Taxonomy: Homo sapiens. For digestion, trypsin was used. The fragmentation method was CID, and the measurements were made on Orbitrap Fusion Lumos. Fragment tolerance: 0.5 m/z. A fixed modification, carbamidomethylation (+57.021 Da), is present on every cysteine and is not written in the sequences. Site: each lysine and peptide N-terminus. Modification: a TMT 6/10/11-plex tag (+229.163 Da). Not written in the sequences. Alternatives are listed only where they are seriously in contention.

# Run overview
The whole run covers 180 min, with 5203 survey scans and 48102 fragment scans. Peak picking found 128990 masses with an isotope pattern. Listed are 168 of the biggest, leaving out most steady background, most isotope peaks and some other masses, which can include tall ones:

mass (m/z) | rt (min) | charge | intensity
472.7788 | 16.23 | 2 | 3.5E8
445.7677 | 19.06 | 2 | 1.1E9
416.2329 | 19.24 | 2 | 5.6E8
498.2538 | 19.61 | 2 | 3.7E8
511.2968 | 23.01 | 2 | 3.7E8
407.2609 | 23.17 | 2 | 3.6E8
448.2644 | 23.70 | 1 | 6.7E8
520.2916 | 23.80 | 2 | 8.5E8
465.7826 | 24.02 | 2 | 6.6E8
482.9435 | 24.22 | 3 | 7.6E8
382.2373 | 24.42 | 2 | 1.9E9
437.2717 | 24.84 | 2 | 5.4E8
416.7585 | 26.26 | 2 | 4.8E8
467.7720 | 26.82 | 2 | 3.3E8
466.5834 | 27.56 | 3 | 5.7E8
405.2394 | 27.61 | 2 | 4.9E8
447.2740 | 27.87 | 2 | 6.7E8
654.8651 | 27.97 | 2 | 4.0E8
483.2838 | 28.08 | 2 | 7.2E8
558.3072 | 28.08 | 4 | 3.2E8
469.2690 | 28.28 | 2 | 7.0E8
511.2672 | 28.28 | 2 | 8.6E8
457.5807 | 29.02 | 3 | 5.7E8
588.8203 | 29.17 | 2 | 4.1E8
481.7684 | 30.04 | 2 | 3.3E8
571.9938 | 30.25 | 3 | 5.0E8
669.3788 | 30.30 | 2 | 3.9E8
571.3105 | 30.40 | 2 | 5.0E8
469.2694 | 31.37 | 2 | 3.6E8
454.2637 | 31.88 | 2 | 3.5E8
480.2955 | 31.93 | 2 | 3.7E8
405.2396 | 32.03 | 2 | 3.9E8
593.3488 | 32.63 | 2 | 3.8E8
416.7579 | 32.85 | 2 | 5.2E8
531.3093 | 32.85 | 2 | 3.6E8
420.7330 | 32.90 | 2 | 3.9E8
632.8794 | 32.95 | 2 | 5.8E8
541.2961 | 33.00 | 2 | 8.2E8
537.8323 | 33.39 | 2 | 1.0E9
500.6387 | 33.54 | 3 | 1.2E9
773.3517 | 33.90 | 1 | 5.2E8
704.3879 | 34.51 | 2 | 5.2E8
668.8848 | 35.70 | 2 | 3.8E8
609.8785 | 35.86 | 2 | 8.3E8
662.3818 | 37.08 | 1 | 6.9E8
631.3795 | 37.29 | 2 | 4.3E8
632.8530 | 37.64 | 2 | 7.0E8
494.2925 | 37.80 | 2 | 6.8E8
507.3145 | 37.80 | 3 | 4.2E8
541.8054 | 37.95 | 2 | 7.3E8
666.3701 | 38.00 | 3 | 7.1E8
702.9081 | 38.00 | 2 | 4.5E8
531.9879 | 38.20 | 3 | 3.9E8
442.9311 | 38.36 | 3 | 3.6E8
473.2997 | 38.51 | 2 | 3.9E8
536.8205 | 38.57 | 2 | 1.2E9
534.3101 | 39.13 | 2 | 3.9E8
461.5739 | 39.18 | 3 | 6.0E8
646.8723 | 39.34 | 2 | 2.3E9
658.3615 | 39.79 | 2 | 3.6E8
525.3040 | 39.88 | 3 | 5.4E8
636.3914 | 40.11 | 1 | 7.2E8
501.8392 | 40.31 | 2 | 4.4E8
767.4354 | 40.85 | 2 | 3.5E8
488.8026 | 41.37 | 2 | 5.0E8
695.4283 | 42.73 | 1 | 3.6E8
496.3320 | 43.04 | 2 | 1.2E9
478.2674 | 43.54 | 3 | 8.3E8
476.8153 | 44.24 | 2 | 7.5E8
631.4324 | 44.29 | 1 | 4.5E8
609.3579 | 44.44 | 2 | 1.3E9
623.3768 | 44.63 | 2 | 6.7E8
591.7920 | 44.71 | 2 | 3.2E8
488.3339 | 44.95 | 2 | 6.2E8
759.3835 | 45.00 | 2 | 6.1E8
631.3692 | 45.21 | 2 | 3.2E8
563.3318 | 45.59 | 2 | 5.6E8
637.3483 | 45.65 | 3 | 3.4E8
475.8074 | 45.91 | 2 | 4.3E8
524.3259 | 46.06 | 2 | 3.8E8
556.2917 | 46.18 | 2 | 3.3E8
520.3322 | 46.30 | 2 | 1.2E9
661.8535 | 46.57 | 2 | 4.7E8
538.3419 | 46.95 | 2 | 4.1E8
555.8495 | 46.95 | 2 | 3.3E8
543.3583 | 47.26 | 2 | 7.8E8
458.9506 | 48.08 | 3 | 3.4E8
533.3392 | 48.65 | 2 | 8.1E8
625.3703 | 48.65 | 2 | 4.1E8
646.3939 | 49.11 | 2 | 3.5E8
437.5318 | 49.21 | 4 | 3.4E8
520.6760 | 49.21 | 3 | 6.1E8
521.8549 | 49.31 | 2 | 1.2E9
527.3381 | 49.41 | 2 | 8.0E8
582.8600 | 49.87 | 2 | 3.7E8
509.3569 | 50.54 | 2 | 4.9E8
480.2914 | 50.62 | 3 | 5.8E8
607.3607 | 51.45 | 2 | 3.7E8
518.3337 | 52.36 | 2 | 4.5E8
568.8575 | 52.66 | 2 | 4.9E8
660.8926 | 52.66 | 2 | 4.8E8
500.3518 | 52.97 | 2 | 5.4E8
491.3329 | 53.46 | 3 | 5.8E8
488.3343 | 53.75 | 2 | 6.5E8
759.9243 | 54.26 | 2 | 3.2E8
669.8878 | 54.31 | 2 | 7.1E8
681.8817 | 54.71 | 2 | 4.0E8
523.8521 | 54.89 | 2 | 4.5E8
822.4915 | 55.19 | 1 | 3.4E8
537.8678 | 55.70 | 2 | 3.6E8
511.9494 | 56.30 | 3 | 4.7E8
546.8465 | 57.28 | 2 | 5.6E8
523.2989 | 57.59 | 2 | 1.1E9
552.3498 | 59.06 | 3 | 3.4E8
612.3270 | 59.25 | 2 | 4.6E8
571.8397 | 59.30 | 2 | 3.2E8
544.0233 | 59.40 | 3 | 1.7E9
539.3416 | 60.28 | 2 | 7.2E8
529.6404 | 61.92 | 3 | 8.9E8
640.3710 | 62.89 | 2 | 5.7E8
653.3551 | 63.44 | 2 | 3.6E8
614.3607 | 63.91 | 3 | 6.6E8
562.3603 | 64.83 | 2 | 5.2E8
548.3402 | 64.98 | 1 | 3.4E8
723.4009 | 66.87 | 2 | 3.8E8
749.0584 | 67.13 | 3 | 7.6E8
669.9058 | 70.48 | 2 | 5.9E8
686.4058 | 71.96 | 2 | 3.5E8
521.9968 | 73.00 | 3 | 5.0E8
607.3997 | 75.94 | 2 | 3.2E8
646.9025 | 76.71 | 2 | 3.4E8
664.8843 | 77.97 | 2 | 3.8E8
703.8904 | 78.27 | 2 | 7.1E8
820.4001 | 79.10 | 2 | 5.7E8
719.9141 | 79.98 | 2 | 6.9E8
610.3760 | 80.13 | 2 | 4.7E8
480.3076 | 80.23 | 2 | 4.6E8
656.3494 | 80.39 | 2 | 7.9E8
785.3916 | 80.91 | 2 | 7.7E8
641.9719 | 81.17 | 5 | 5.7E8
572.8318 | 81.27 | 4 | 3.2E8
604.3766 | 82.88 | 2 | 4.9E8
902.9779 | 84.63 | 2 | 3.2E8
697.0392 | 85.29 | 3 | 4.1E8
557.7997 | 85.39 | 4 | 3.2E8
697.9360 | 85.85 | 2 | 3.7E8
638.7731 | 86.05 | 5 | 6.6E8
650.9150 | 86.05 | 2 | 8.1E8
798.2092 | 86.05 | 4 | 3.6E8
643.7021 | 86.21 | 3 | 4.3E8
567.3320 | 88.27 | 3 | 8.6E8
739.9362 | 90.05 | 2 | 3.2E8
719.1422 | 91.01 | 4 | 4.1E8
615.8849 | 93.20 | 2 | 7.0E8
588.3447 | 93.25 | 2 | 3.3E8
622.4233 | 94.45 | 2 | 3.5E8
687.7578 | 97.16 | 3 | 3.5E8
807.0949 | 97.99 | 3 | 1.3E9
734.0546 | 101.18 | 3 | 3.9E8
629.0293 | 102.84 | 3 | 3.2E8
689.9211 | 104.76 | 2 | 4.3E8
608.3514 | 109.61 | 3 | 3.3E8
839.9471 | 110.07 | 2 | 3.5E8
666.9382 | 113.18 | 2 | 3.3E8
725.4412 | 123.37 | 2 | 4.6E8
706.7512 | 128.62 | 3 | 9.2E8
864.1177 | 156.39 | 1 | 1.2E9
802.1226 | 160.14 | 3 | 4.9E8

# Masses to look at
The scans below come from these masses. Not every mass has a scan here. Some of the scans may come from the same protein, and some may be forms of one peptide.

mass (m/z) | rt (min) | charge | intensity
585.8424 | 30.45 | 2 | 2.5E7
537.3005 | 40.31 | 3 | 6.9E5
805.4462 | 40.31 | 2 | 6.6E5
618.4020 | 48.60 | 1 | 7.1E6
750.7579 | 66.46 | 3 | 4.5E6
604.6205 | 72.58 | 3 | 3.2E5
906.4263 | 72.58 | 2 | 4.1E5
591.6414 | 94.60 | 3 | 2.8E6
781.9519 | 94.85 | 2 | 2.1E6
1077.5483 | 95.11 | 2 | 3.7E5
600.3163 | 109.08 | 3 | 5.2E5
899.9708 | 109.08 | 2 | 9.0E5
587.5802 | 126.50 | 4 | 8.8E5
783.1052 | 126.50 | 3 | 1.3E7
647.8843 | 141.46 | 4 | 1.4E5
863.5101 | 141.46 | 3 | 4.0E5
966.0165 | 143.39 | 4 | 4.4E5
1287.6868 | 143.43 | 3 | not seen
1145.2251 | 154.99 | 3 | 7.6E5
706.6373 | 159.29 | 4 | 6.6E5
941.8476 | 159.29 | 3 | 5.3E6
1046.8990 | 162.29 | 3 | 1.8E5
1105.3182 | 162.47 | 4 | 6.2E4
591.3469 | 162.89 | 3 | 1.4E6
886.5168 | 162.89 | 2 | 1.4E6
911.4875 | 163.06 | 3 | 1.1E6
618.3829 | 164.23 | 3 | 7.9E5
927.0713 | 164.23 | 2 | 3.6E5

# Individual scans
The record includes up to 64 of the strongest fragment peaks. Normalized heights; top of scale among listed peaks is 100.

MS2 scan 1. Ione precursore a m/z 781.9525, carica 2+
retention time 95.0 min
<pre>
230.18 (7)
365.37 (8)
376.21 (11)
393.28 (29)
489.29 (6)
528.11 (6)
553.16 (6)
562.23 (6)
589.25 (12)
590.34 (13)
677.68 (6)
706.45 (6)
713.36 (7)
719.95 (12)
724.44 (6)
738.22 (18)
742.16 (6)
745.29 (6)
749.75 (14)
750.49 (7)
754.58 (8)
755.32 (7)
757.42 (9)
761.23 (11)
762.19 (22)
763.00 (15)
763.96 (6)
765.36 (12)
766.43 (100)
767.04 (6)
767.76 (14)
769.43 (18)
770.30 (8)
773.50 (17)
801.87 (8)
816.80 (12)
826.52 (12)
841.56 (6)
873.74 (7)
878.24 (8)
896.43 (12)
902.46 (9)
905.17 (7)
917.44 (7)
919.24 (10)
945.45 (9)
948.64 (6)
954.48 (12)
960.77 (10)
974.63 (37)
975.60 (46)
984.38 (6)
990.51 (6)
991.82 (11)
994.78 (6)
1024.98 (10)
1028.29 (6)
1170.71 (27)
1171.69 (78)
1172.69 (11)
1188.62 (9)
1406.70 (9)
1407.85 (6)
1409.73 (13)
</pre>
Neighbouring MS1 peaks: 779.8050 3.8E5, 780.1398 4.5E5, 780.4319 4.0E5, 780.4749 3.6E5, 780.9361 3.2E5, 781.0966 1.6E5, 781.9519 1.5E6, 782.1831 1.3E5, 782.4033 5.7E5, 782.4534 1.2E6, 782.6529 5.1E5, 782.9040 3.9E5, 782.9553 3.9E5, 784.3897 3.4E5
Peptide: YPVPSEWVK
Match probability: 90%
Protein: Stonin-2 (STON2, Q8WXE9)
Peaks accounted for:
365.37 → a1
376.21 → y1
393.28 → b1
755.32 → b5-H2O
902.46 → b6
974.63 → y6
1170.71 → y8

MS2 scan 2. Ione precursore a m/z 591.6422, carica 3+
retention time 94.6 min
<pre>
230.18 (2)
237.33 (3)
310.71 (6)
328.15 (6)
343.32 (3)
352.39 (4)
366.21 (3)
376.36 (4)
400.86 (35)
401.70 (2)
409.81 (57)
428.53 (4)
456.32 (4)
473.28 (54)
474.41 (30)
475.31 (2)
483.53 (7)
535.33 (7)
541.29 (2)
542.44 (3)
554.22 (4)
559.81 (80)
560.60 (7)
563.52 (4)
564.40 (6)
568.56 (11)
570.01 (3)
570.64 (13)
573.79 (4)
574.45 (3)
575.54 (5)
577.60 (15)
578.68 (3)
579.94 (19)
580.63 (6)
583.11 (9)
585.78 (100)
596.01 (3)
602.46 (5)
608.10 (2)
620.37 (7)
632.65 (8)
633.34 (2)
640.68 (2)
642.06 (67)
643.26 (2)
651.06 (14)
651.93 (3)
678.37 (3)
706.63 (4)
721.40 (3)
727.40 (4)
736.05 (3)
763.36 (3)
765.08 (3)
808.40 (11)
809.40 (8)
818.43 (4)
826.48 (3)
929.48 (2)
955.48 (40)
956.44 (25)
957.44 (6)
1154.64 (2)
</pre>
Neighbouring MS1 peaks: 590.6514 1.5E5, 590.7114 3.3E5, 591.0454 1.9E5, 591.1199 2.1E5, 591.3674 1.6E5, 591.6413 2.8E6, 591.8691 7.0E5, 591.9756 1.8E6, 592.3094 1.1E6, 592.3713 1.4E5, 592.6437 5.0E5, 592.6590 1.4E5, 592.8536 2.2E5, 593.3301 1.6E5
Peptide: VCFGDFPTM(ox)PK
Match probability: 99%
Protein: Zinc phosphodiesterase ELAC protein 2 (ELAC2, Q9BQ52)
Peaks accounted for:
376.36 → y1
400.86 → y5-H2O^2
409.81 → y5^2
456.32 → y2-NH3
473.28 → y2
568.56 → b8-H2O^2
577.60 → b8^2
585.78 → precursor-H2O^3
620.37 → y3
642.06 → b9-H2O^2
651.06 → b9^2
721.40 → y4
808.40 → b5
818.43 → y5
955.48 → b6
956.44 → b6 13C

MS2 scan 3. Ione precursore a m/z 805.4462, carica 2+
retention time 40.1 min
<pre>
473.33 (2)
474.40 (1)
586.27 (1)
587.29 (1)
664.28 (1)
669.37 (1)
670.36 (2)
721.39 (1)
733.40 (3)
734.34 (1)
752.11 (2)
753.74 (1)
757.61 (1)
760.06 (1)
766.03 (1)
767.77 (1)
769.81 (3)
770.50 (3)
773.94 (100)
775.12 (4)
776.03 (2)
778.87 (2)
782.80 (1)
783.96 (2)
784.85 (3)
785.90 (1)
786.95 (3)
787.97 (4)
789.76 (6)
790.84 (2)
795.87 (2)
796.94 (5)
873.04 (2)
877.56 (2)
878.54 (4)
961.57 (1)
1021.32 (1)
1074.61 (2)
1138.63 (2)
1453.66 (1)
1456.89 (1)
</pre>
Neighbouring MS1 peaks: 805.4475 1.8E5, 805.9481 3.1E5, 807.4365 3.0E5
Peptide: QDIM(ox)PTTTTK
Match probability: 90%
Protein: Stonin-2 (STON2, Q8WXE9)
Peaks accounted for:
733.40 → b4
734.34 → b4 13C
877.56 → y6

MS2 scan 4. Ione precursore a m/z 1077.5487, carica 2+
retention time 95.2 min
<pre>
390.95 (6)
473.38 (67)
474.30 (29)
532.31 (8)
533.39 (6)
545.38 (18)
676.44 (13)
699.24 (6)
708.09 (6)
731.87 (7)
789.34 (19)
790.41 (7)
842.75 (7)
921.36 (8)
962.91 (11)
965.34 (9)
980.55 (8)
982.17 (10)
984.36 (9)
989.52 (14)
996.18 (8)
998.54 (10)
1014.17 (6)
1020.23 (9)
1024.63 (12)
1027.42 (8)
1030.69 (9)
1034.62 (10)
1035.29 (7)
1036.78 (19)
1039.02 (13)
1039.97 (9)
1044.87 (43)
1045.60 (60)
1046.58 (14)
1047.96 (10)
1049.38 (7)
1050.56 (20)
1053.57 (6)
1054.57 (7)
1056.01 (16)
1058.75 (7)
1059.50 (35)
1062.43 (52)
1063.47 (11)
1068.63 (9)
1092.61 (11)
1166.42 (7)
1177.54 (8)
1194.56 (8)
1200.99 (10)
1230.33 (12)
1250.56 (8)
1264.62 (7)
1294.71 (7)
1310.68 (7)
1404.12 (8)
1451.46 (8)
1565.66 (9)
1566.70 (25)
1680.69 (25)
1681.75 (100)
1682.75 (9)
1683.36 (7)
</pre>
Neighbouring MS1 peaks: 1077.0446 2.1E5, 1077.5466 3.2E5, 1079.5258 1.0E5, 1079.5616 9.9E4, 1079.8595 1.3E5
Peptide: SEVMLTGDMGSLDDPK picked at isotope +1
Match probability: 70%
Protein: Fibronectin type III domain-containing protein 3B (FNDC3B, Q53EP0), if the peptide is right
Peaks accounted for:
473.38 → y2
474.30 → y2 13C
545.38 → b3
676.44 → b4
789.34 → b5
790.41 → b5 13C
1062.43 → b8
1063.47 → b8 13C
1250.56 → b10
1565.66 → b13
1680.69 → b14

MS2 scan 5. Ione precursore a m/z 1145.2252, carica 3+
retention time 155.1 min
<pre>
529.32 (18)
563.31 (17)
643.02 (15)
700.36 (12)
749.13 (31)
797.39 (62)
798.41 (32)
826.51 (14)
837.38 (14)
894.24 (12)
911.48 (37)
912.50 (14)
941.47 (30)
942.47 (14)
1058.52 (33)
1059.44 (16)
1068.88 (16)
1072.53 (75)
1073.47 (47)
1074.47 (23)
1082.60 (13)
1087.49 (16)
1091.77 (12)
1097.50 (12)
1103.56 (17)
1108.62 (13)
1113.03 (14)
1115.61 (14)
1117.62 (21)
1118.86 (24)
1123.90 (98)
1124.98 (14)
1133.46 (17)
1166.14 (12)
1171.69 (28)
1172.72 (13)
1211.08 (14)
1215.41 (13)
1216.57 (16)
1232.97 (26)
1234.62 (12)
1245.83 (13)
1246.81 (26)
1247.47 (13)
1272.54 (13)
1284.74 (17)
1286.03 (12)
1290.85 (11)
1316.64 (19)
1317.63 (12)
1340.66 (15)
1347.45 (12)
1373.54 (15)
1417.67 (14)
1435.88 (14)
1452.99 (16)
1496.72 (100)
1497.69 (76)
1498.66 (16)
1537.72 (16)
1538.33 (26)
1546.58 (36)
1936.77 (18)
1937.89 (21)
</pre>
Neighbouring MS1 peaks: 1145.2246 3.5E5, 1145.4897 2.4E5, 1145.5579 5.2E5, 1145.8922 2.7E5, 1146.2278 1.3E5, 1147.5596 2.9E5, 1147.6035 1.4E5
Peptide: LWPAEDMPFTESGM(ox)VPDILFNPHGFPSR picked at isotope +1
Match probability: 98%
Protein: DNA-directed RNA polymerase I subunit RPA2 (POLR1B, Q9H9Y6)
Peaks accounted for:
529.32 → b2
563.31 → y5
643.02 → y11^2
700.36 → y6
749.13 → y13^2
797.39 → y7
826.51 → b5
911.48 → y8
912.50 → y8 13C
941.47 → b6
942.47 → b6 13C
1058.52 → y9
1059.44 → y9 13C
1072.53 → b7
1073.47 → b7 13C
1171.69 → y10
1172.72 → y10 13C
1246.81 → y22^2
1284.74 → y11
1316.64 → b9
1317.63 → b9 13C
1417.67 → b10
1435.88 → b23^2
1452.99 → y26^2
1496.72 → y13
1497.69 → y13 13C
1537.72 → b25^2
1546.58 → b11
1936.77 → b15
1937.89 → b15 13C

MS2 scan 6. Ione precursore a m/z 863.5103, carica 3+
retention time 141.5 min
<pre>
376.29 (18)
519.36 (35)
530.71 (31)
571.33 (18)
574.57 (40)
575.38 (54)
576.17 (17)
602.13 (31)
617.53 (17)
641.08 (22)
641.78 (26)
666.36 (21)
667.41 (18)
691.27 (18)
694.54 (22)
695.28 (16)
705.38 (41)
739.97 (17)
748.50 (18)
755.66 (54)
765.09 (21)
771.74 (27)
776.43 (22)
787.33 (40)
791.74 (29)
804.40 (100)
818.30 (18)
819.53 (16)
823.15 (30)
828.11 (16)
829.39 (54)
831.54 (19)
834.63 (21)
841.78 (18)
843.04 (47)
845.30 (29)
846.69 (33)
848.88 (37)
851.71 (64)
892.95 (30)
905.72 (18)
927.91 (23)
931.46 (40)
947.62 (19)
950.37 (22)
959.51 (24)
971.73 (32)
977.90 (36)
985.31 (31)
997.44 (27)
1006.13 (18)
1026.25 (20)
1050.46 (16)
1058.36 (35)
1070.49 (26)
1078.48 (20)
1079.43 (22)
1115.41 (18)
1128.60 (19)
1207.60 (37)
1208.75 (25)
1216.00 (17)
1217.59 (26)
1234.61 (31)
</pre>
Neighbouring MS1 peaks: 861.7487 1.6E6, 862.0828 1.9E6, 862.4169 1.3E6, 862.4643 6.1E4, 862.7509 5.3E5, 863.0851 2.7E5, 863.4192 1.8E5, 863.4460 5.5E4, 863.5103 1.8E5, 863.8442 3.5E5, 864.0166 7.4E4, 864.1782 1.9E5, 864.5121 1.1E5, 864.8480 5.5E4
Peptide: FGTVAVPNILLFQGAKPMAR
Match probability: 99%
Protein: Thioredoxin domain-containing protein 15 (TXNDC15, Q96J42)
Peaks accounted for:
705.38 → b5
787.33 → y12^2
804.40 → b6
831.54 → y5
892.95 → y14^2
959.51 → y7
977.90 → y16^2
997.44 → b8-H2O
1058.36 → b16^2
1070.49 → y8-NH3
1078.48 → y18^2
1128.60 → b9
1207.60 → b19^2
1217.59 → y9-NH3
1234.61 → y9

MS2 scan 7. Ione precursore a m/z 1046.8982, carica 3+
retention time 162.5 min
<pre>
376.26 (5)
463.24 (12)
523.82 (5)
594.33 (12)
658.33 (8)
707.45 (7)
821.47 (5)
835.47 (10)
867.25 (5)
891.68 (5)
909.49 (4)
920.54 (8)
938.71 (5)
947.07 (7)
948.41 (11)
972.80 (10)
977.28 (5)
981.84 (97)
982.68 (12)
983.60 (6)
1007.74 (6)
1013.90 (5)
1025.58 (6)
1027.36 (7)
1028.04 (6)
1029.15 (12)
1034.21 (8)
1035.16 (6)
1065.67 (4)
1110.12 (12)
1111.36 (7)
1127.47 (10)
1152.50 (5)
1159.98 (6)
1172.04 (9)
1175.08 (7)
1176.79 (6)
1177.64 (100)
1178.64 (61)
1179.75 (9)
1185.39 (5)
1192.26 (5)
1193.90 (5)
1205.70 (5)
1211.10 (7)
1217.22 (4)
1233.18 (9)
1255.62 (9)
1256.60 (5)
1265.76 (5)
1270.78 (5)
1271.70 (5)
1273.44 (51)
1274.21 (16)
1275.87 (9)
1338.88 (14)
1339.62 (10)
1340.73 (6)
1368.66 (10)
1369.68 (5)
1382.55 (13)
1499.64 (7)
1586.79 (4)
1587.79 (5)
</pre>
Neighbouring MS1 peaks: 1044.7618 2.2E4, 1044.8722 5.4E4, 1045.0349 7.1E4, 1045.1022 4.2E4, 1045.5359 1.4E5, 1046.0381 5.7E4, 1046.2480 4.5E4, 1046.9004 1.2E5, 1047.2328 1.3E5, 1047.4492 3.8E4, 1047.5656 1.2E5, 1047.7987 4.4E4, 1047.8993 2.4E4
Peptide: NTNVYVSGLPPDITVDEFIQLMSK
Match probability: 99%
Protein: 17S U2 SnRNP complex component HTATSF1 (HTATSF1, O43719)
Peaks accounted for:
376.26 → y1
463.24 → y2
594.33 → y3
658.33 → b4
707.45 → y4
821.47 → b5
835.47 → y5
920.54 → b6
948.41 → y6
981.84 → y15^2
1029.15 → y16-H2O^2
1110.12 → y18^2
1152.50 → b19^2
1177.64 → b9
1178.64 → b9 13C
1273.44 → b21^2
1338.88 → b22^2 or y22-H2O^2
1339.62 → y9
1340.73 → y9 13C
1382.55 → b23^2

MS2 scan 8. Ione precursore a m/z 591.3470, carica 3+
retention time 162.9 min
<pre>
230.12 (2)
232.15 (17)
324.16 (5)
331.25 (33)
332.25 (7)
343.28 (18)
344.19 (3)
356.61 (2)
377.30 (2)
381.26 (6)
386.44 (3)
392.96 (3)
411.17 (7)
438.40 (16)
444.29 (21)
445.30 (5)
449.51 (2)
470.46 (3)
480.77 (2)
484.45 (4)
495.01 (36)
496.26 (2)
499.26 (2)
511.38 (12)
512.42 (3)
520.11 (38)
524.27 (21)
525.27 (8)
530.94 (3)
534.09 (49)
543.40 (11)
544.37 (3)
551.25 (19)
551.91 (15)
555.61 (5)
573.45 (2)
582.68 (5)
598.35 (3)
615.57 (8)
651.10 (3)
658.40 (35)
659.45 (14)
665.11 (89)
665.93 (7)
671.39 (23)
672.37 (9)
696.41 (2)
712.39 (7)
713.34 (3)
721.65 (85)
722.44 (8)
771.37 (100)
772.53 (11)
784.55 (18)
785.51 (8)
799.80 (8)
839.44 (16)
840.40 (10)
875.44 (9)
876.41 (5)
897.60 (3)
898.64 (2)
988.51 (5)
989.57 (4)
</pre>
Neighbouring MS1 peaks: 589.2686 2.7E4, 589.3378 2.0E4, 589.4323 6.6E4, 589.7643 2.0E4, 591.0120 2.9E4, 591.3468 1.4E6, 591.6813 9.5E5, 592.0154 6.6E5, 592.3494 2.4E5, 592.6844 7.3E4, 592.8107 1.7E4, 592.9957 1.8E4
Peptide: GDPVNYILQVLVGR
Match probability: 90%
Protein: Fibronectin type III domain-containing protein 3B (FNDC3B, Q53EP0)
Peaks accounted for:
232.15 → y2
331.25 → y3
392.96 → y7^2
438.40 → b6^2
444.29 → y4
445.30 → y4 13C
449.51 → y8^2
495.01 → b7^2
499.26 → b3
530.94 → y9^2
543.40 → y5
544.37 → y5 13C
551.25 → b8^2
598.35 → b4
615.57 → b9^2
665.11 → b10^2
671.39 → y6
672.37 → y6 13C
712.39 → b5
713.34 → b5 13C
721.65 → b11^2
771.37 → b12^2
784.55 → y7
785.51 → y7 13C
875.44 → b6
876.41 → b6 13C
897.60 → y8
898.64 → y8 13C
988.51 → b7
989.57 → b7 13C

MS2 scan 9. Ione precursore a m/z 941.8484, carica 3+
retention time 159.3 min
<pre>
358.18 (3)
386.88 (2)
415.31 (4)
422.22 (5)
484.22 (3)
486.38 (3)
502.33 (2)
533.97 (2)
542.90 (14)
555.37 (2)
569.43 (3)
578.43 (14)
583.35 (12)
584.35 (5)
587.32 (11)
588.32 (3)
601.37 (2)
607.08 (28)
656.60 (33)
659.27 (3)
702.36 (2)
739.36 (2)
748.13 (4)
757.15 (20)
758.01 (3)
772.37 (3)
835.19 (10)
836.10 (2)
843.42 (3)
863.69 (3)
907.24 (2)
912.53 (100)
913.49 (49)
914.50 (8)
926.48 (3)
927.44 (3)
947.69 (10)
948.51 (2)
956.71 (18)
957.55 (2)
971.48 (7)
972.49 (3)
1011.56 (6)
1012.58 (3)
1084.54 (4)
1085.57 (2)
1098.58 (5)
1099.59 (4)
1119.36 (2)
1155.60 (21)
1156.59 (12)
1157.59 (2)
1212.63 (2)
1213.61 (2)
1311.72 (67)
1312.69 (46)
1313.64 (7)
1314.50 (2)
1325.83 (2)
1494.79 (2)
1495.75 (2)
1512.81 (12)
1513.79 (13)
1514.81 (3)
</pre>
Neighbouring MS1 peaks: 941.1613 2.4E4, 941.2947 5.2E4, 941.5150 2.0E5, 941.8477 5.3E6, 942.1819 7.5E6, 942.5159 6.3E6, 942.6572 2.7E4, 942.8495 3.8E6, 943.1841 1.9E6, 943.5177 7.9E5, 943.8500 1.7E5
Peptide: GGGEELAQLAGVPFLGSVPLDPALMR
Match probability: 99%
Protein: Cytosolic Fe-S cluster assembly factor NUBP2 (NUBP2, Q9Y5Y2)
Peaks accounted for:
542.90 → b9^2
578.43 → y11^2 or b10^2
587.32 → y5
588.32 → y5 13C
607.08 → b11^2
656.60 → b12^2
659.27 → b5
702.36 → y6
757.15 → y14^2
772.37 → b6
835.19 → y16^2 or b15^2
843.42 → b7
863.69 → b16^2
912.53 → y8
913.49 → y8 13C
947.69 → b18-H2O^2
956.71 → b18^2
971.48 → b8
972.49 → b8 13C
1011.56 → y9
1012.58 → y9 13C
1084.54 → b9
1085.57 → b9 13C
1098.58 → y10
1099.59 → y10 13C
1155.60 → y11 or b10
1212.63 → b11
1213.61 → b11 13C
1311.72 → b12
1312.69 → b12 13C
1494.79 → y14-H2O
1512.81 → y14
1513.79 → y14 13C

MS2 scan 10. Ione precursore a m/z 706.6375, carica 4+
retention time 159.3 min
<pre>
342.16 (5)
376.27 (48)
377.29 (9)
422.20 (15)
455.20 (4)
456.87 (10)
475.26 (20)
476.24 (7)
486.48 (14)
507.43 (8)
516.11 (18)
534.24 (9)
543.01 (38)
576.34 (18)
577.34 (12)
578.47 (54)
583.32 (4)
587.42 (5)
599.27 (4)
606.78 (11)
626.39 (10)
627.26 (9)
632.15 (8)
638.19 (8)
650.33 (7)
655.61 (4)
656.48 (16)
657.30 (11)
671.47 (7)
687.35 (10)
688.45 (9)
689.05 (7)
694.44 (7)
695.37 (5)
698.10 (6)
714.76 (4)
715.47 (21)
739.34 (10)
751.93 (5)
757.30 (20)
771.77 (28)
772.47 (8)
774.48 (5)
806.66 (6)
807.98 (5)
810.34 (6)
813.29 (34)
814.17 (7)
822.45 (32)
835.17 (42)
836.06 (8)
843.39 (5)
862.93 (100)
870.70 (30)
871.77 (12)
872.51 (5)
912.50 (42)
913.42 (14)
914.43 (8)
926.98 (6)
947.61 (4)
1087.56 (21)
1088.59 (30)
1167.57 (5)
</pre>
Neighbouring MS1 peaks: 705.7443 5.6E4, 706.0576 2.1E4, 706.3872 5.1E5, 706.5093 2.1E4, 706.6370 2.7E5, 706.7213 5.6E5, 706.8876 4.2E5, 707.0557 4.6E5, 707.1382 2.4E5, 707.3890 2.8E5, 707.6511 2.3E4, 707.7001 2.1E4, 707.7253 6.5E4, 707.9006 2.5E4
The same neutral mass as scan 9, in a different charge state and at about the same time. The peaks in common include that scan's b6, b7, b9^2, b12^2, y5, y8 and y14^2.
Peptide: GGGEELAQLAGVPFLGSVPLDPALMR
Match probability: 90%
Protein: Cytosolic Fe-S cluster assembly factor NUBP2 (NUBP2, Q9Y5Y2)
Peaks accounted for:
456.87 → y8^2
486.48 → b8^2
543.01 → b9^2
578.47 → y11^2 or b10^2
587.42 → y5
656.48 → b12^2
757.30 → y14^2
772.47 → b6
806.66 → y15^2
835.17 → y16^2 or b15^2
843.39 → b7
870.70 → y17^2
912.50 → y8
913.42 → y8 13C
926.98 → y18^2
947.61 → b18-H2O^2
1167.57 → b22^2

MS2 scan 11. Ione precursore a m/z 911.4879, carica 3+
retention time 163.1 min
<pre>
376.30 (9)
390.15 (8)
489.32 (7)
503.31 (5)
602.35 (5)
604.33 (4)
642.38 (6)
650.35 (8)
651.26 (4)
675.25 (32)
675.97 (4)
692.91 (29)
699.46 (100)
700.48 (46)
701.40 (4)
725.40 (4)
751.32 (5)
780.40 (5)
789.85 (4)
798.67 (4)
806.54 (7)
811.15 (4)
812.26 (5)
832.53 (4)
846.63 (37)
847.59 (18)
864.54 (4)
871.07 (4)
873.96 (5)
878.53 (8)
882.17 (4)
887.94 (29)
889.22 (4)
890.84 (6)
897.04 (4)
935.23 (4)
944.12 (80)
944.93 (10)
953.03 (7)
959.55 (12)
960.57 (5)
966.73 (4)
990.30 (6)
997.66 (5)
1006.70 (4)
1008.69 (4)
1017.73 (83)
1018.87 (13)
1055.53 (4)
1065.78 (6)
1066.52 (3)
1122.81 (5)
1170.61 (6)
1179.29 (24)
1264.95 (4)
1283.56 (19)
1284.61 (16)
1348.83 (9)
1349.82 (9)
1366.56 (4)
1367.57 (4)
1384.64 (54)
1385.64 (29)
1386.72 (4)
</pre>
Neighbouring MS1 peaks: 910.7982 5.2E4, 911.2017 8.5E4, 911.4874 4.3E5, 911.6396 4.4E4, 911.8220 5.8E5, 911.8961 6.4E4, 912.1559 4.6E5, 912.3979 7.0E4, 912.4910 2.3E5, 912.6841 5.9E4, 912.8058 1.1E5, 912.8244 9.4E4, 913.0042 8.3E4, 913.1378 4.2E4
Peptide: FGYDDDLDLTPEYLFPLLK
Match probability: 99%
Protein: Mitochondrial Rho GTPase 1 (RHOT1, Q8IXI2)
Peaks accounted for:
376.30 → y1
489.32 → y2
602.35 → y3
642.38 → b9^2
675.25 → y9^2
692.91 → b10^2
699.46 → y4
700.48 → y4 13C
725.40 → y10^2
846.63 → y5
847.59 → y5 13C
944.12 → b14^2
959.55 → y6
960.57 → y6 13C
1017.73 → b15^2
1055.53 → b7
1179.29 → b18^2
1283.56 → b9
1284.61 → b9 13C
1348.83 → y9
1349.82 → y9 13C
1384.64 → b10
1385.64 → b10 13C

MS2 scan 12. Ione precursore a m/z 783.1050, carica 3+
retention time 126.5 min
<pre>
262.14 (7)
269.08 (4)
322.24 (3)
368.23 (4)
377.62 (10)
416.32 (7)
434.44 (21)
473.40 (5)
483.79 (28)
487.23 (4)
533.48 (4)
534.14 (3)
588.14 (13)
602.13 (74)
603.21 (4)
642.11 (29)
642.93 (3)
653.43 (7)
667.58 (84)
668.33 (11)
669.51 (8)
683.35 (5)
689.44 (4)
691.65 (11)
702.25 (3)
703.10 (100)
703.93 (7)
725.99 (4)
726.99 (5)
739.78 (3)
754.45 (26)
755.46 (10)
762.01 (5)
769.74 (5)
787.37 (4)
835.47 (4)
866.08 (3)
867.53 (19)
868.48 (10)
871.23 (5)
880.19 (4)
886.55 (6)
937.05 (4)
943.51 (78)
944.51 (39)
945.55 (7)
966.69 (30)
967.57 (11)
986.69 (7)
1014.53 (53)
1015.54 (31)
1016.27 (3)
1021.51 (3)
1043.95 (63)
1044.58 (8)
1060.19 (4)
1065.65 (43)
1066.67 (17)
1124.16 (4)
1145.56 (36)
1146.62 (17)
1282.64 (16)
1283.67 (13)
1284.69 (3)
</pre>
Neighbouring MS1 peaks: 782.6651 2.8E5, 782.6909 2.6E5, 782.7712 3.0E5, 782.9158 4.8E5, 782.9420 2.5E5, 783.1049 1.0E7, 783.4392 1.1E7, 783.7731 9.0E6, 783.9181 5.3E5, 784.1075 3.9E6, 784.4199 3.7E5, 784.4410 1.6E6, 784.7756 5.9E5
Peptide: ADAPVALVVHMAPASVLVDSR
Match probability: 99%
Protein: Zinc phosphodiesterase ELAC protein 2 (ELAC2, Q9BQ52)
Peaks accounted for:
262.14 → y2
377.62 → b6^2
416.32 → b2
434.44 → b7^2
483.79 → b8^2
487.23 → b3
602.13 → b10^2
642.11 → y12^2
667.58 → b11^2
683.35 → b5
691.65 → y13^2
703.10 → b12^2
754.45 → b6
755.46 → b6 13C
867.53 → b7
868.48 → b7 13C
880.19 → b16^2
943.51 → y9
944.51 → y9 13C
966.69 → y19^2 or b8
1014.53 → y10
1015.54 → y10 13C
1043.95 → b19^2
1065.65 → b9
1066.67 → b9 13C
1145.56 → y11
1146.62 → y11 13C
1282.64 → y12
1283.67 → y12 13C

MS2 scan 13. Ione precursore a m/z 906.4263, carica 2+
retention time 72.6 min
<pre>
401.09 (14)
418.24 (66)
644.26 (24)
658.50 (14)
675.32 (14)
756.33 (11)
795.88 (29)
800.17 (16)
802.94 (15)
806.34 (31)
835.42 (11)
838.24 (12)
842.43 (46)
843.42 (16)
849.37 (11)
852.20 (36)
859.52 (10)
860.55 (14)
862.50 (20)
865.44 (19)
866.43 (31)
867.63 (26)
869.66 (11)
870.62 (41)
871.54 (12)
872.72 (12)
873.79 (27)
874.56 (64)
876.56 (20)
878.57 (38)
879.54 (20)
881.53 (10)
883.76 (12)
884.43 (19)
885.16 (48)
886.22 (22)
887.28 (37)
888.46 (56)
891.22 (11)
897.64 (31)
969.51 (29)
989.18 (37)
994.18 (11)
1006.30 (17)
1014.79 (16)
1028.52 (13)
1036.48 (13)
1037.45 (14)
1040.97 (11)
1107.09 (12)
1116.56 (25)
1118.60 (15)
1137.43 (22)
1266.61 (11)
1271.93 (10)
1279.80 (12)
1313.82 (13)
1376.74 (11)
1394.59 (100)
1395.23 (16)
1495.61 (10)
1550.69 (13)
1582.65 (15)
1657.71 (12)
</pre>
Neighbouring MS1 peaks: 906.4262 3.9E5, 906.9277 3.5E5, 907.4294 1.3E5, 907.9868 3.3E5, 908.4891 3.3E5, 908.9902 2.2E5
Peptide: STQEMYFYDGVSR
Match probability: 99%
Protein: Glutamate-rich protein 1 (ERICH1, Q86X53)
Peaks accounted for:
418.24 → y4 or b2
675.32 → b4
806.34 → b5
843.42 → y7
897.64 → precursor-H2O^2
969.51 → b6
1116.56 → b7
1137.43 → y9
1266.61 → y10
1394.59 → y11
1495.61 → y12
1550.69 → b11

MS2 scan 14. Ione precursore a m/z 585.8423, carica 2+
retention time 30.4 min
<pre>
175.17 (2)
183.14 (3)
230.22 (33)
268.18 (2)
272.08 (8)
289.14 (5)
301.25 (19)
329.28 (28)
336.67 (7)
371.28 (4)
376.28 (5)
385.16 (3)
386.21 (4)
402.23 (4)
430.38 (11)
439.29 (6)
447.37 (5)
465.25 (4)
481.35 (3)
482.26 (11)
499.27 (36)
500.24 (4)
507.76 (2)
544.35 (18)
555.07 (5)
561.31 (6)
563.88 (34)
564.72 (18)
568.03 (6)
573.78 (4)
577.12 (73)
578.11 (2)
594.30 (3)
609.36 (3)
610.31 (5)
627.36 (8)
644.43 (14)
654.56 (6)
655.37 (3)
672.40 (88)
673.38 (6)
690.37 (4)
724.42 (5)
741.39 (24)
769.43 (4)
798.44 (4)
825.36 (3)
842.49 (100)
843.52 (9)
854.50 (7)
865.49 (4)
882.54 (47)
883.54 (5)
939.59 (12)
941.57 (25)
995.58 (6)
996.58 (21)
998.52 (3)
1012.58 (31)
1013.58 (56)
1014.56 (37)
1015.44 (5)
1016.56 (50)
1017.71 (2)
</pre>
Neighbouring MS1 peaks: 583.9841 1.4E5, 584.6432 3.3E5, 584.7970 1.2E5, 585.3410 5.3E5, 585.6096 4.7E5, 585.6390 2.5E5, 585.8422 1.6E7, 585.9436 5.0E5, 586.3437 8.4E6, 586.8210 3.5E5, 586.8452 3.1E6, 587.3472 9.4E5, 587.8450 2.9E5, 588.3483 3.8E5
Peptide: VTNQPIGGR
Match probability: 99%
Protein: DNA-directed RNA polymerase I subunit RPA2 (POLR1B, Q9H9Y6)
Peaks accounted for:
175.17 → y1
272.08 → y3-NH3
289.14 → y3
301.25 → a1
329.28 → b1
371.28 → y7^2
430.38 → b2
481.35 → y5-H2O
482.26 → y5-NH3
499.27 → y5
500.24 → y5 13C
544.35 → b3
577.12 → precursor-H2O^2
609.36 → y6-H2O
610.31 → y6-NH3
627.36 → y6
644.43 → a4
672.40 → b4
673.38 → b4 13C
724.42 → y7-NH3
741.39 → y7
769.43 → b5
825.36 → y8-NH3
842.49 → y8
843.52 → y8 13C
854.50 → a6
865.49 → b6-NH3
882.54 → b6
883.54 → b6 13C
939.59 → b7
996.58 → b8

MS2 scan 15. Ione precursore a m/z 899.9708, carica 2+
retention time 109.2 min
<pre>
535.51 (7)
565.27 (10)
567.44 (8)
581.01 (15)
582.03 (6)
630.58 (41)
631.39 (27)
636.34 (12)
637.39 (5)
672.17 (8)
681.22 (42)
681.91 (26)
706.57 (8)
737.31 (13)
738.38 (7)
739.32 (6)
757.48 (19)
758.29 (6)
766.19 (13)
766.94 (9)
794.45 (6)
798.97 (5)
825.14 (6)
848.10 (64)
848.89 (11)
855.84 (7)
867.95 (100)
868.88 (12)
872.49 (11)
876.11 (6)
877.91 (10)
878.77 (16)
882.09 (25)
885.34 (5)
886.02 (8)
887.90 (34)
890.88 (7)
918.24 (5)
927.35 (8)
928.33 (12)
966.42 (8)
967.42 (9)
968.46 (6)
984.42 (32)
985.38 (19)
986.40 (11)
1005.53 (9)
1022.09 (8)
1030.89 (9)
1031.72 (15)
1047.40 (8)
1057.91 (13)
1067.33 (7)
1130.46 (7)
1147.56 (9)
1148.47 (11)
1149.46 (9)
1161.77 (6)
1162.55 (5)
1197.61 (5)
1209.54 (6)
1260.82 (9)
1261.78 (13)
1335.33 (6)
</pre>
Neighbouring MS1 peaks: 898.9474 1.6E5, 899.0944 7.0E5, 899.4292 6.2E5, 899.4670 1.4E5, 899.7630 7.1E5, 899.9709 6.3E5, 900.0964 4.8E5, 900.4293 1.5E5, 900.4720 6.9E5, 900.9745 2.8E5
Peptide: QTMGFPLLTYQDR
Match probability: 90%
Protein: DNA-directed RNA polymerase I subunit RPA2 (POLR1B, Q9H9Y6)
Peaks accounted for:
794.45 → b5
1005.53 → y8
1209.54 → y10

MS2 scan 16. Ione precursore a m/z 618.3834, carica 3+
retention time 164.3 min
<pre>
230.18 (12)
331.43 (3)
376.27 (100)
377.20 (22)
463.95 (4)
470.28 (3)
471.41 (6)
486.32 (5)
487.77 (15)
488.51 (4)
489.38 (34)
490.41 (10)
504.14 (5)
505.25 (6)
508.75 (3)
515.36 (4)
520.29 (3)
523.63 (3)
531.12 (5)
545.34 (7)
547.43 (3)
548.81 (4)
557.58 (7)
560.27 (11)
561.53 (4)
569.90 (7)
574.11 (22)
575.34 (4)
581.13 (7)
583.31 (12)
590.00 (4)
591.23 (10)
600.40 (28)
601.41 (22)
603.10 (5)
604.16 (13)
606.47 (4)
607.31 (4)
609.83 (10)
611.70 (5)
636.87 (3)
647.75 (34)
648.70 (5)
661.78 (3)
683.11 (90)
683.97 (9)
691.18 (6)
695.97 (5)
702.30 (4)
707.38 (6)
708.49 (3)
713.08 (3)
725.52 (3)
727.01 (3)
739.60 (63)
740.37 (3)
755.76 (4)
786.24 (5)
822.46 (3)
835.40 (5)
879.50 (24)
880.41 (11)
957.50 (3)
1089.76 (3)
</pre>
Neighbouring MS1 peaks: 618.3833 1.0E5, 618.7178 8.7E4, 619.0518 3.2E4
Peptide: ELFFLPLGFALK
Match probability: 99%
Protein: DNA-directed RNA polymerase I subunit RPA2 (POLR1B, Q9H9Y6)
Peaks accounted for:
376.27 → y1
377.20 → y1 13C
487.77 → y7^2
489.38 → y2
490.41 → y2 13C
545.34 → b7^2
560.27 → y3
574.11 → b8^2
591.23 → a3
647.75 → b9^2
683.11 → b10^2
707.38 → y4
708.49 → y4 13C
739.60 → b11^2
879.50 → b5
880.41 → b5 13C
1089.76 → b7

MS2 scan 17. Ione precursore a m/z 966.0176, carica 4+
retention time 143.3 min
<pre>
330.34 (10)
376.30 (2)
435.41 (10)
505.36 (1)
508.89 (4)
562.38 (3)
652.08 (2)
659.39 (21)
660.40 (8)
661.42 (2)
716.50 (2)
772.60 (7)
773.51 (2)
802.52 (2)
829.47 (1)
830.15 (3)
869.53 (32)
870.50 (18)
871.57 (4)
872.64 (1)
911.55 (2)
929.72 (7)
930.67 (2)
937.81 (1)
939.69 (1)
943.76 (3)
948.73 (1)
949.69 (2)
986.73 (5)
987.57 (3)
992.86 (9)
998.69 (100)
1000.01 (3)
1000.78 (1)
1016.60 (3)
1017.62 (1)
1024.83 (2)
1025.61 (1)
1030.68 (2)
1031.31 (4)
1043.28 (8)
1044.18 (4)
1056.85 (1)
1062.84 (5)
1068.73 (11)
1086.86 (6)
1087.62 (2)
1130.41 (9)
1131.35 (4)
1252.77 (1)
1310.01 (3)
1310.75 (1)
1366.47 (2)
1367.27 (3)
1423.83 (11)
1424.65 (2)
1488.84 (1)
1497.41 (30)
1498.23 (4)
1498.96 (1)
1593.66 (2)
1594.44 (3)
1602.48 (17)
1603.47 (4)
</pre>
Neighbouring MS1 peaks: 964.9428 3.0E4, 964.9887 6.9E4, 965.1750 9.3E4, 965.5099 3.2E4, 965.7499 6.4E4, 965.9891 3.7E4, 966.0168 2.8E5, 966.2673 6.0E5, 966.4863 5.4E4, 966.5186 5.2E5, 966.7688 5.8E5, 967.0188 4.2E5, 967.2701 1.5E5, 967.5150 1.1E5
Peptide: RLETEASTGQQLNSLNLSSPFDLNFPLPGEK
Match probability: 99%
Protein: Mini-chromosome maintenance complex-binding protein (MCMBP, Q9BTE3)
Peaks accounted for:
330.34 → y4^2
435.41 → y6^2
562.38 → y3
652.08 → b10^2
659.39 → y4
660.40 → y4 13C
869.53 → y6
870.50 → y6 13C
911.55 → b6-H2O
986.73 → b16^2
998.69 → b7-H2O or y7-H2O
1043.28 → b17^2
1086.86 → b18^2
1130.41 → b19^2 or y8
1310.01 → b22^2
1366.47 → b23^2

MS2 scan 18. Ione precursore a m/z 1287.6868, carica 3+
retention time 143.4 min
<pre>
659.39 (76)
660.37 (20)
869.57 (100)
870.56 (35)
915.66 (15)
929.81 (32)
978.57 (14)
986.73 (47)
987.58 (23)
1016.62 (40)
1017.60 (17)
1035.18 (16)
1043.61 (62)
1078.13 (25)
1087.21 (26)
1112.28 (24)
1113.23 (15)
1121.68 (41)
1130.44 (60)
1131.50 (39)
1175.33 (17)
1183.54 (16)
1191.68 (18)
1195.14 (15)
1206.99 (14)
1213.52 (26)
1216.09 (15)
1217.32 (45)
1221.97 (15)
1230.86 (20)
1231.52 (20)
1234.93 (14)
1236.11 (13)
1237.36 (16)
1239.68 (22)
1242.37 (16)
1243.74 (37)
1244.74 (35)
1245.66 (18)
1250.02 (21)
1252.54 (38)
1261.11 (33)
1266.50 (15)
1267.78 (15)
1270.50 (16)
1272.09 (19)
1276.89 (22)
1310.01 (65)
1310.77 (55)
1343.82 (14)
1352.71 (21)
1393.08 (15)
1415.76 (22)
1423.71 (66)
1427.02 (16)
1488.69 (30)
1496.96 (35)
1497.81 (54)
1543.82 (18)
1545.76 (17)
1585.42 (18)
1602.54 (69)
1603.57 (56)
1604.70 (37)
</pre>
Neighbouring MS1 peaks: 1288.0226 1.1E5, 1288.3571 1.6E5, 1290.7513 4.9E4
Same neutral mass as scan 17, in a different charge state and at about the same time. Shared peaks include scan 17's b16^2, b22^2, y4 and y6.
Peptide: RLETEASTGQQLNSLNLSSPFDLNFPLPGEK
Match probability: 90%
Protein: Mini-chromosome maintenance complex-binding protein (MCMBP, Q9BTE3)
Peaks accounted for:
659.39 → y4
660.37 → y4 13C
869.57 → y6
870.56 → y6 13C
929.81 → b15^2
986.73 → b16^2
1016.62 → y7 or b7
1130.44 → b19^2
1216.09 → y20^2
1243.74 → y9
1244.74 → y9 13C
1252.54 → b21^2
1310.01 → b22^2
1423.71 → b24^2 or y24^2
1496.96 → b25^2
1543.82 → b12
1545.76 → b26^2

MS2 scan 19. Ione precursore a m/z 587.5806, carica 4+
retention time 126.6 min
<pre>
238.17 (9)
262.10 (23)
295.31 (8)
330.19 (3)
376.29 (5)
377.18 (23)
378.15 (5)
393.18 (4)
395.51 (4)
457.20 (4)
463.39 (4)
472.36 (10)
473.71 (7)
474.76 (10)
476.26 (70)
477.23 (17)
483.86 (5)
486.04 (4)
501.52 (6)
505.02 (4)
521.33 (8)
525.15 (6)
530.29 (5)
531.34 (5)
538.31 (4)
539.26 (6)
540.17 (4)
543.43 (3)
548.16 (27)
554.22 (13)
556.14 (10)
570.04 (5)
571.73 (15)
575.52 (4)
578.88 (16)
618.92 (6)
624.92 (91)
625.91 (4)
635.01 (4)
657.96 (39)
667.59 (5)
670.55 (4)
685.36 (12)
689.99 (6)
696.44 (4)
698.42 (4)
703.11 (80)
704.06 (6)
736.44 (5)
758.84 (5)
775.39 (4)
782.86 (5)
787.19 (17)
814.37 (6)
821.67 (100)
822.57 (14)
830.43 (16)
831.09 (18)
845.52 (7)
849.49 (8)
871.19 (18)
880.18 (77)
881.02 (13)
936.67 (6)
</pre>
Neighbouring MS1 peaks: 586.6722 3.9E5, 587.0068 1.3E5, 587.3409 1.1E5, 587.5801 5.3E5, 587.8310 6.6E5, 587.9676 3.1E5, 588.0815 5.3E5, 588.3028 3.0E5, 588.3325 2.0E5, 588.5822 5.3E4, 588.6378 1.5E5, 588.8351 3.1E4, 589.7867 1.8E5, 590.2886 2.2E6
Same neutral mass as scan 12, at another charge and at about the same time. Shared peaks include scan 12's b11^2, b12^2, b16^2 and y2.
Peptide: ADAPVALVVHMAPASVLVDSR
Match probability: 90%
Protein: Zinc phosphodiesterase ELAC protein 2 (ELAC2, Q9BQ52)
Peaks accounted for:
262.10 → y2
295.31 → y5^2
377.18 → y3
378.15 → y3 13C
472.36 → y9^2
476.26 → y4
477.23 → y4 13C
667.59 → b11^2
703.11 → b12^2
736.44 → b6-H2O
775.39 → y7
787.19 → b14^2
821.67 → b15-H2O^2
830.43 → b15^2
849.49 → b7-H2O
871.19 → b16-H2O^2
880.18 → b16^2
936.67 → b17^2

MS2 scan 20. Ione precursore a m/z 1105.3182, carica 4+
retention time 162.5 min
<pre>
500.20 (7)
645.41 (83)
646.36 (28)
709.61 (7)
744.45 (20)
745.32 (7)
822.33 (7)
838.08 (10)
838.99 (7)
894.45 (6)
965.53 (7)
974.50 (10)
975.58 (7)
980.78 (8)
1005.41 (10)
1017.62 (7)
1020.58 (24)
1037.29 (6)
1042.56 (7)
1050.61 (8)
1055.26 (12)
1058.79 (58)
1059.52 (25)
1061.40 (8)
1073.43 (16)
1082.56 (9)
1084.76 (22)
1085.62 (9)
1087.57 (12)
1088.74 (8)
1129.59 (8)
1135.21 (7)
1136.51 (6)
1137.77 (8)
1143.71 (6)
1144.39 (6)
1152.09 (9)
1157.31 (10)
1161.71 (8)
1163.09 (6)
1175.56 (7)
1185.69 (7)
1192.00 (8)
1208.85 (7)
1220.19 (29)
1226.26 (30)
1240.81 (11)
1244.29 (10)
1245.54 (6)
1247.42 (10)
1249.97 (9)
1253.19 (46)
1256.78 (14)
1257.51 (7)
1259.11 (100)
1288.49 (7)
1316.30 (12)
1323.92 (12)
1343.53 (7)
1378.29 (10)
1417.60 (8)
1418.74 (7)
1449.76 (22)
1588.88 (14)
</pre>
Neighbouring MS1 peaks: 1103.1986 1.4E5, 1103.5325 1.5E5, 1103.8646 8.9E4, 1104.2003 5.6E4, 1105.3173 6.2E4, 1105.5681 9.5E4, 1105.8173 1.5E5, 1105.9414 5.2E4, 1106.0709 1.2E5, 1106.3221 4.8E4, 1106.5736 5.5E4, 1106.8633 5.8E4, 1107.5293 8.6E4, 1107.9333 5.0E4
Peptide: DDNPSLQFEAAWALTNIASGTSEQTQAVVQSNAVPLFLR
Match probability: 60%
Protein: Importin subunit alpha-3 (KPNA4, O00629), if the peptide is right
Peaks accounted for:
645.41 → y5
646.36 → y5 13C
744.45 → y6
745.32 → y6 13C
838.08 → b13^2
1058.79 → b17^2
1073.43 → y20^2
1129.59 → b8-NH3
1137.77 → b19^2
1152.09 → y22^2
1157.31 → b20-H2O^2
1208.85 → y23^2
1256.78 → y24-H2O^2
1316.30 → y25^2
1417.60 → b11
1418.74 → b11 13C

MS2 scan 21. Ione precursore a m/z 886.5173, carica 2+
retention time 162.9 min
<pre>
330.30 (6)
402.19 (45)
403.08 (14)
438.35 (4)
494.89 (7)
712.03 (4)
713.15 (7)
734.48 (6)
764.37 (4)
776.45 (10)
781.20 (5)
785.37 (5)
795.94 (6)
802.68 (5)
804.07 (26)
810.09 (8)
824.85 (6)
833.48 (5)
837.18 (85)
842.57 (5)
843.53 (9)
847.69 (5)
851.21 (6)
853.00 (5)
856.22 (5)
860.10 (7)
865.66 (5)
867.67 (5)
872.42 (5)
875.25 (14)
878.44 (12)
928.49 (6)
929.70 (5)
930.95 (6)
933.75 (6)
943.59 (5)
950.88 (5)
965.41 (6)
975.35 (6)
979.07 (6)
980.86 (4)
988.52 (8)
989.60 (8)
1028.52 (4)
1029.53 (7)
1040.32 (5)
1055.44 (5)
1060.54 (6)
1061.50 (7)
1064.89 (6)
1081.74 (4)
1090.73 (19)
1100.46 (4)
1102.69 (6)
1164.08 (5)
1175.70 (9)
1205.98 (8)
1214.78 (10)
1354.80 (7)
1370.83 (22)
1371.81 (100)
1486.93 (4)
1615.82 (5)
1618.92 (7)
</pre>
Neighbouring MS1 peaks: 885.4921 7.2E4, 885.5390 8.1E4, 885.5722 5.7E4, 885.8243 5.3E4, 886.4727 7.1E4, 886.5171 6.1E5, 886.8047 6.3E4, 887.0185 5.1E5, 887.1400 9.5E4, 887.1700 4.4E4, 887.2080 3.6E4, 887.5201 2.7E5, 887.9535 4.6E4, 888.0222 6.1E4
Peptide: GDPVNYILQVLVGR
Match probability: 90%
Protein: Fibronectin type III domain-containing protein 3B (FNDC3B, Q53EP0)
Peaks accounted for:
402.19 → b2
403.08 → b2 13C
875.25 → b6
878.44 → precursor-NH3^2
988.52 → b7
1060.54 → y9
1370.83 → y12

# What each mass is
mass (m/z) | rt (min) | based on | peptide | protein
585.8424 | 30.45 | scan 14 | VTNQPIGGR | POLR1B
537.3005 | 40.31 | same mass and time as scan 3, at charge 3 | QDIM(ox)PTTTTK | STON2
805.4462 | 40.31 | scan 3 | QDIM(ox)PTTTTK | STON2
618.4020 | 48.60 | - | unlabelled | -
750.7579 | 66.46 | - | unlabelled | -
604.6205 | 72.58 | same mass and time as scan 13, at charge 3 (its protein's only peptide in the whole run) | STQEMYFYDGVSR | ERICH1 (rests on one peptide)
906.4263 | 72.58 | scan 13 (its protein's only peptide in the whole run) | STQEMYFYDGVSR | ERICH1 (rests on one peptide)
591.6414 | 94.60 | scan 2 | VCFGDFPTM(ox)PK | ELAC2
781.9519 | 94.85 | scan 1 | YPVPSEWVK | STON2
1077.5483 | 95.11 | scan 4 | SEVMLTGDMGSLDDPK picked at isotope +1 (uncertain) | FNDC3B, if the peptide is right
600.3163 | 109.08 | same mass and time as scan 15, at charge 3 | QTMGFPLLTYQDR | POLR1B
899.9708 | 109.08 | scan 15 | QTMGFPLLTYQDR | POLR1B
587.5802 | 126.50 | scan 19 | ADAPVALVVHMAPASVLVDSR | ELAC2
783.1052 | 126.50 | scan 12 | ADAPVALVVHMAPASVLVDSR | ELAC2
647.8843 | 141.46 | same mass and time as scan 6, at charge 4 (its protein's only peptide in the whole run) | FGTVAVPNILLFQGAKPMAR | TXNDC15 (rests on one peptide)
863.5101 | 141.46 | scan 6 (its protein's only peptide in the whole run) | FGTVAVPNILLFQGAKPMAR | TXNDC15 (rests on one peptide)
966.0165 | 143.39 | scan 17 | RLETEASTGQQLNSLNLSSPFDLNFPLPGEK | MCMBP
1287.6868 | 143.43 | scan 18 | RLETEASTGQQLNSLNLSSPFDLNFPLPGEK | MCMBP
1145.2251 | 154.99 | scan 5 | LWPAEDMPFTESGM(ox)VPDILFNPHGFPSR picked at isotope +1 | POLR1B
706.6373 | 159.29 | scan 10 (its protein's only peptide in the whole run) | GGGEELAQLAGVPFLGSVPLDPALMR | NUBP2 (rests on one peptide)
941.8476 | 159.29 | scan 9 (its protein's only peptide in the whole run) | GGGEELAQLAGVPFLGSVPLDPALMR | NUBP2 (rests on one peptide)
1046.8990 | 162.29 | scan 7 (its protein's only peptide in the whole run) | NTNVYVSGLPPDITVDEFIQLMSK | HTATSF1 (rests on one peptide)
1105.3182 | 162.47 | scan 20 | DDNPSLQFEAAWALTNIASGTSEQTQAVVQSNAVPLFLR (uncertain) | KPNA4, if the peptide is right
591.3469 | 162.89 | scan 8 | GDPVNYILQVLVGR | FNDC3B
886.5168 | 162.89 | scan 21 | GDPVNYILQVLVGR | FNDC3B
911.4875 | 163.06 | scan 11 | FGYDDDLDLTPEYLFPLLK | RHOT1
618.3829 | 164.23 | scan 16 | ELFFLPLGFALK | POLR1B
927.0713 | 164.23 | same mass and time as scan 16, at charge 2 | ELFFLPLGFALK | POLR1B

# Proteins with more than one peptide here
- Scans 1 and 3: 2 peptides of Stonin-2 (STON2, Q8WXE9). These scans cover residues 629-638 and 732-740 of its 905 residues.
- Scans 2, 12 and 19: 2 peptides of Zinc phosphodiesterase ELAC protein 2 (ELAC2, Q9BQ52). These scans cover residues 333-353 and 752-762 of its 826 residues.
- Scans 5, 14, 15 and 16: 4 peptides of DNA-directed RNA polymerase I subunit RPA2 (POLR1B, Q9H9Y6). These scans cover residues 243-254, 694-706, 896-923 and 1021-1029 of its 1135 residues.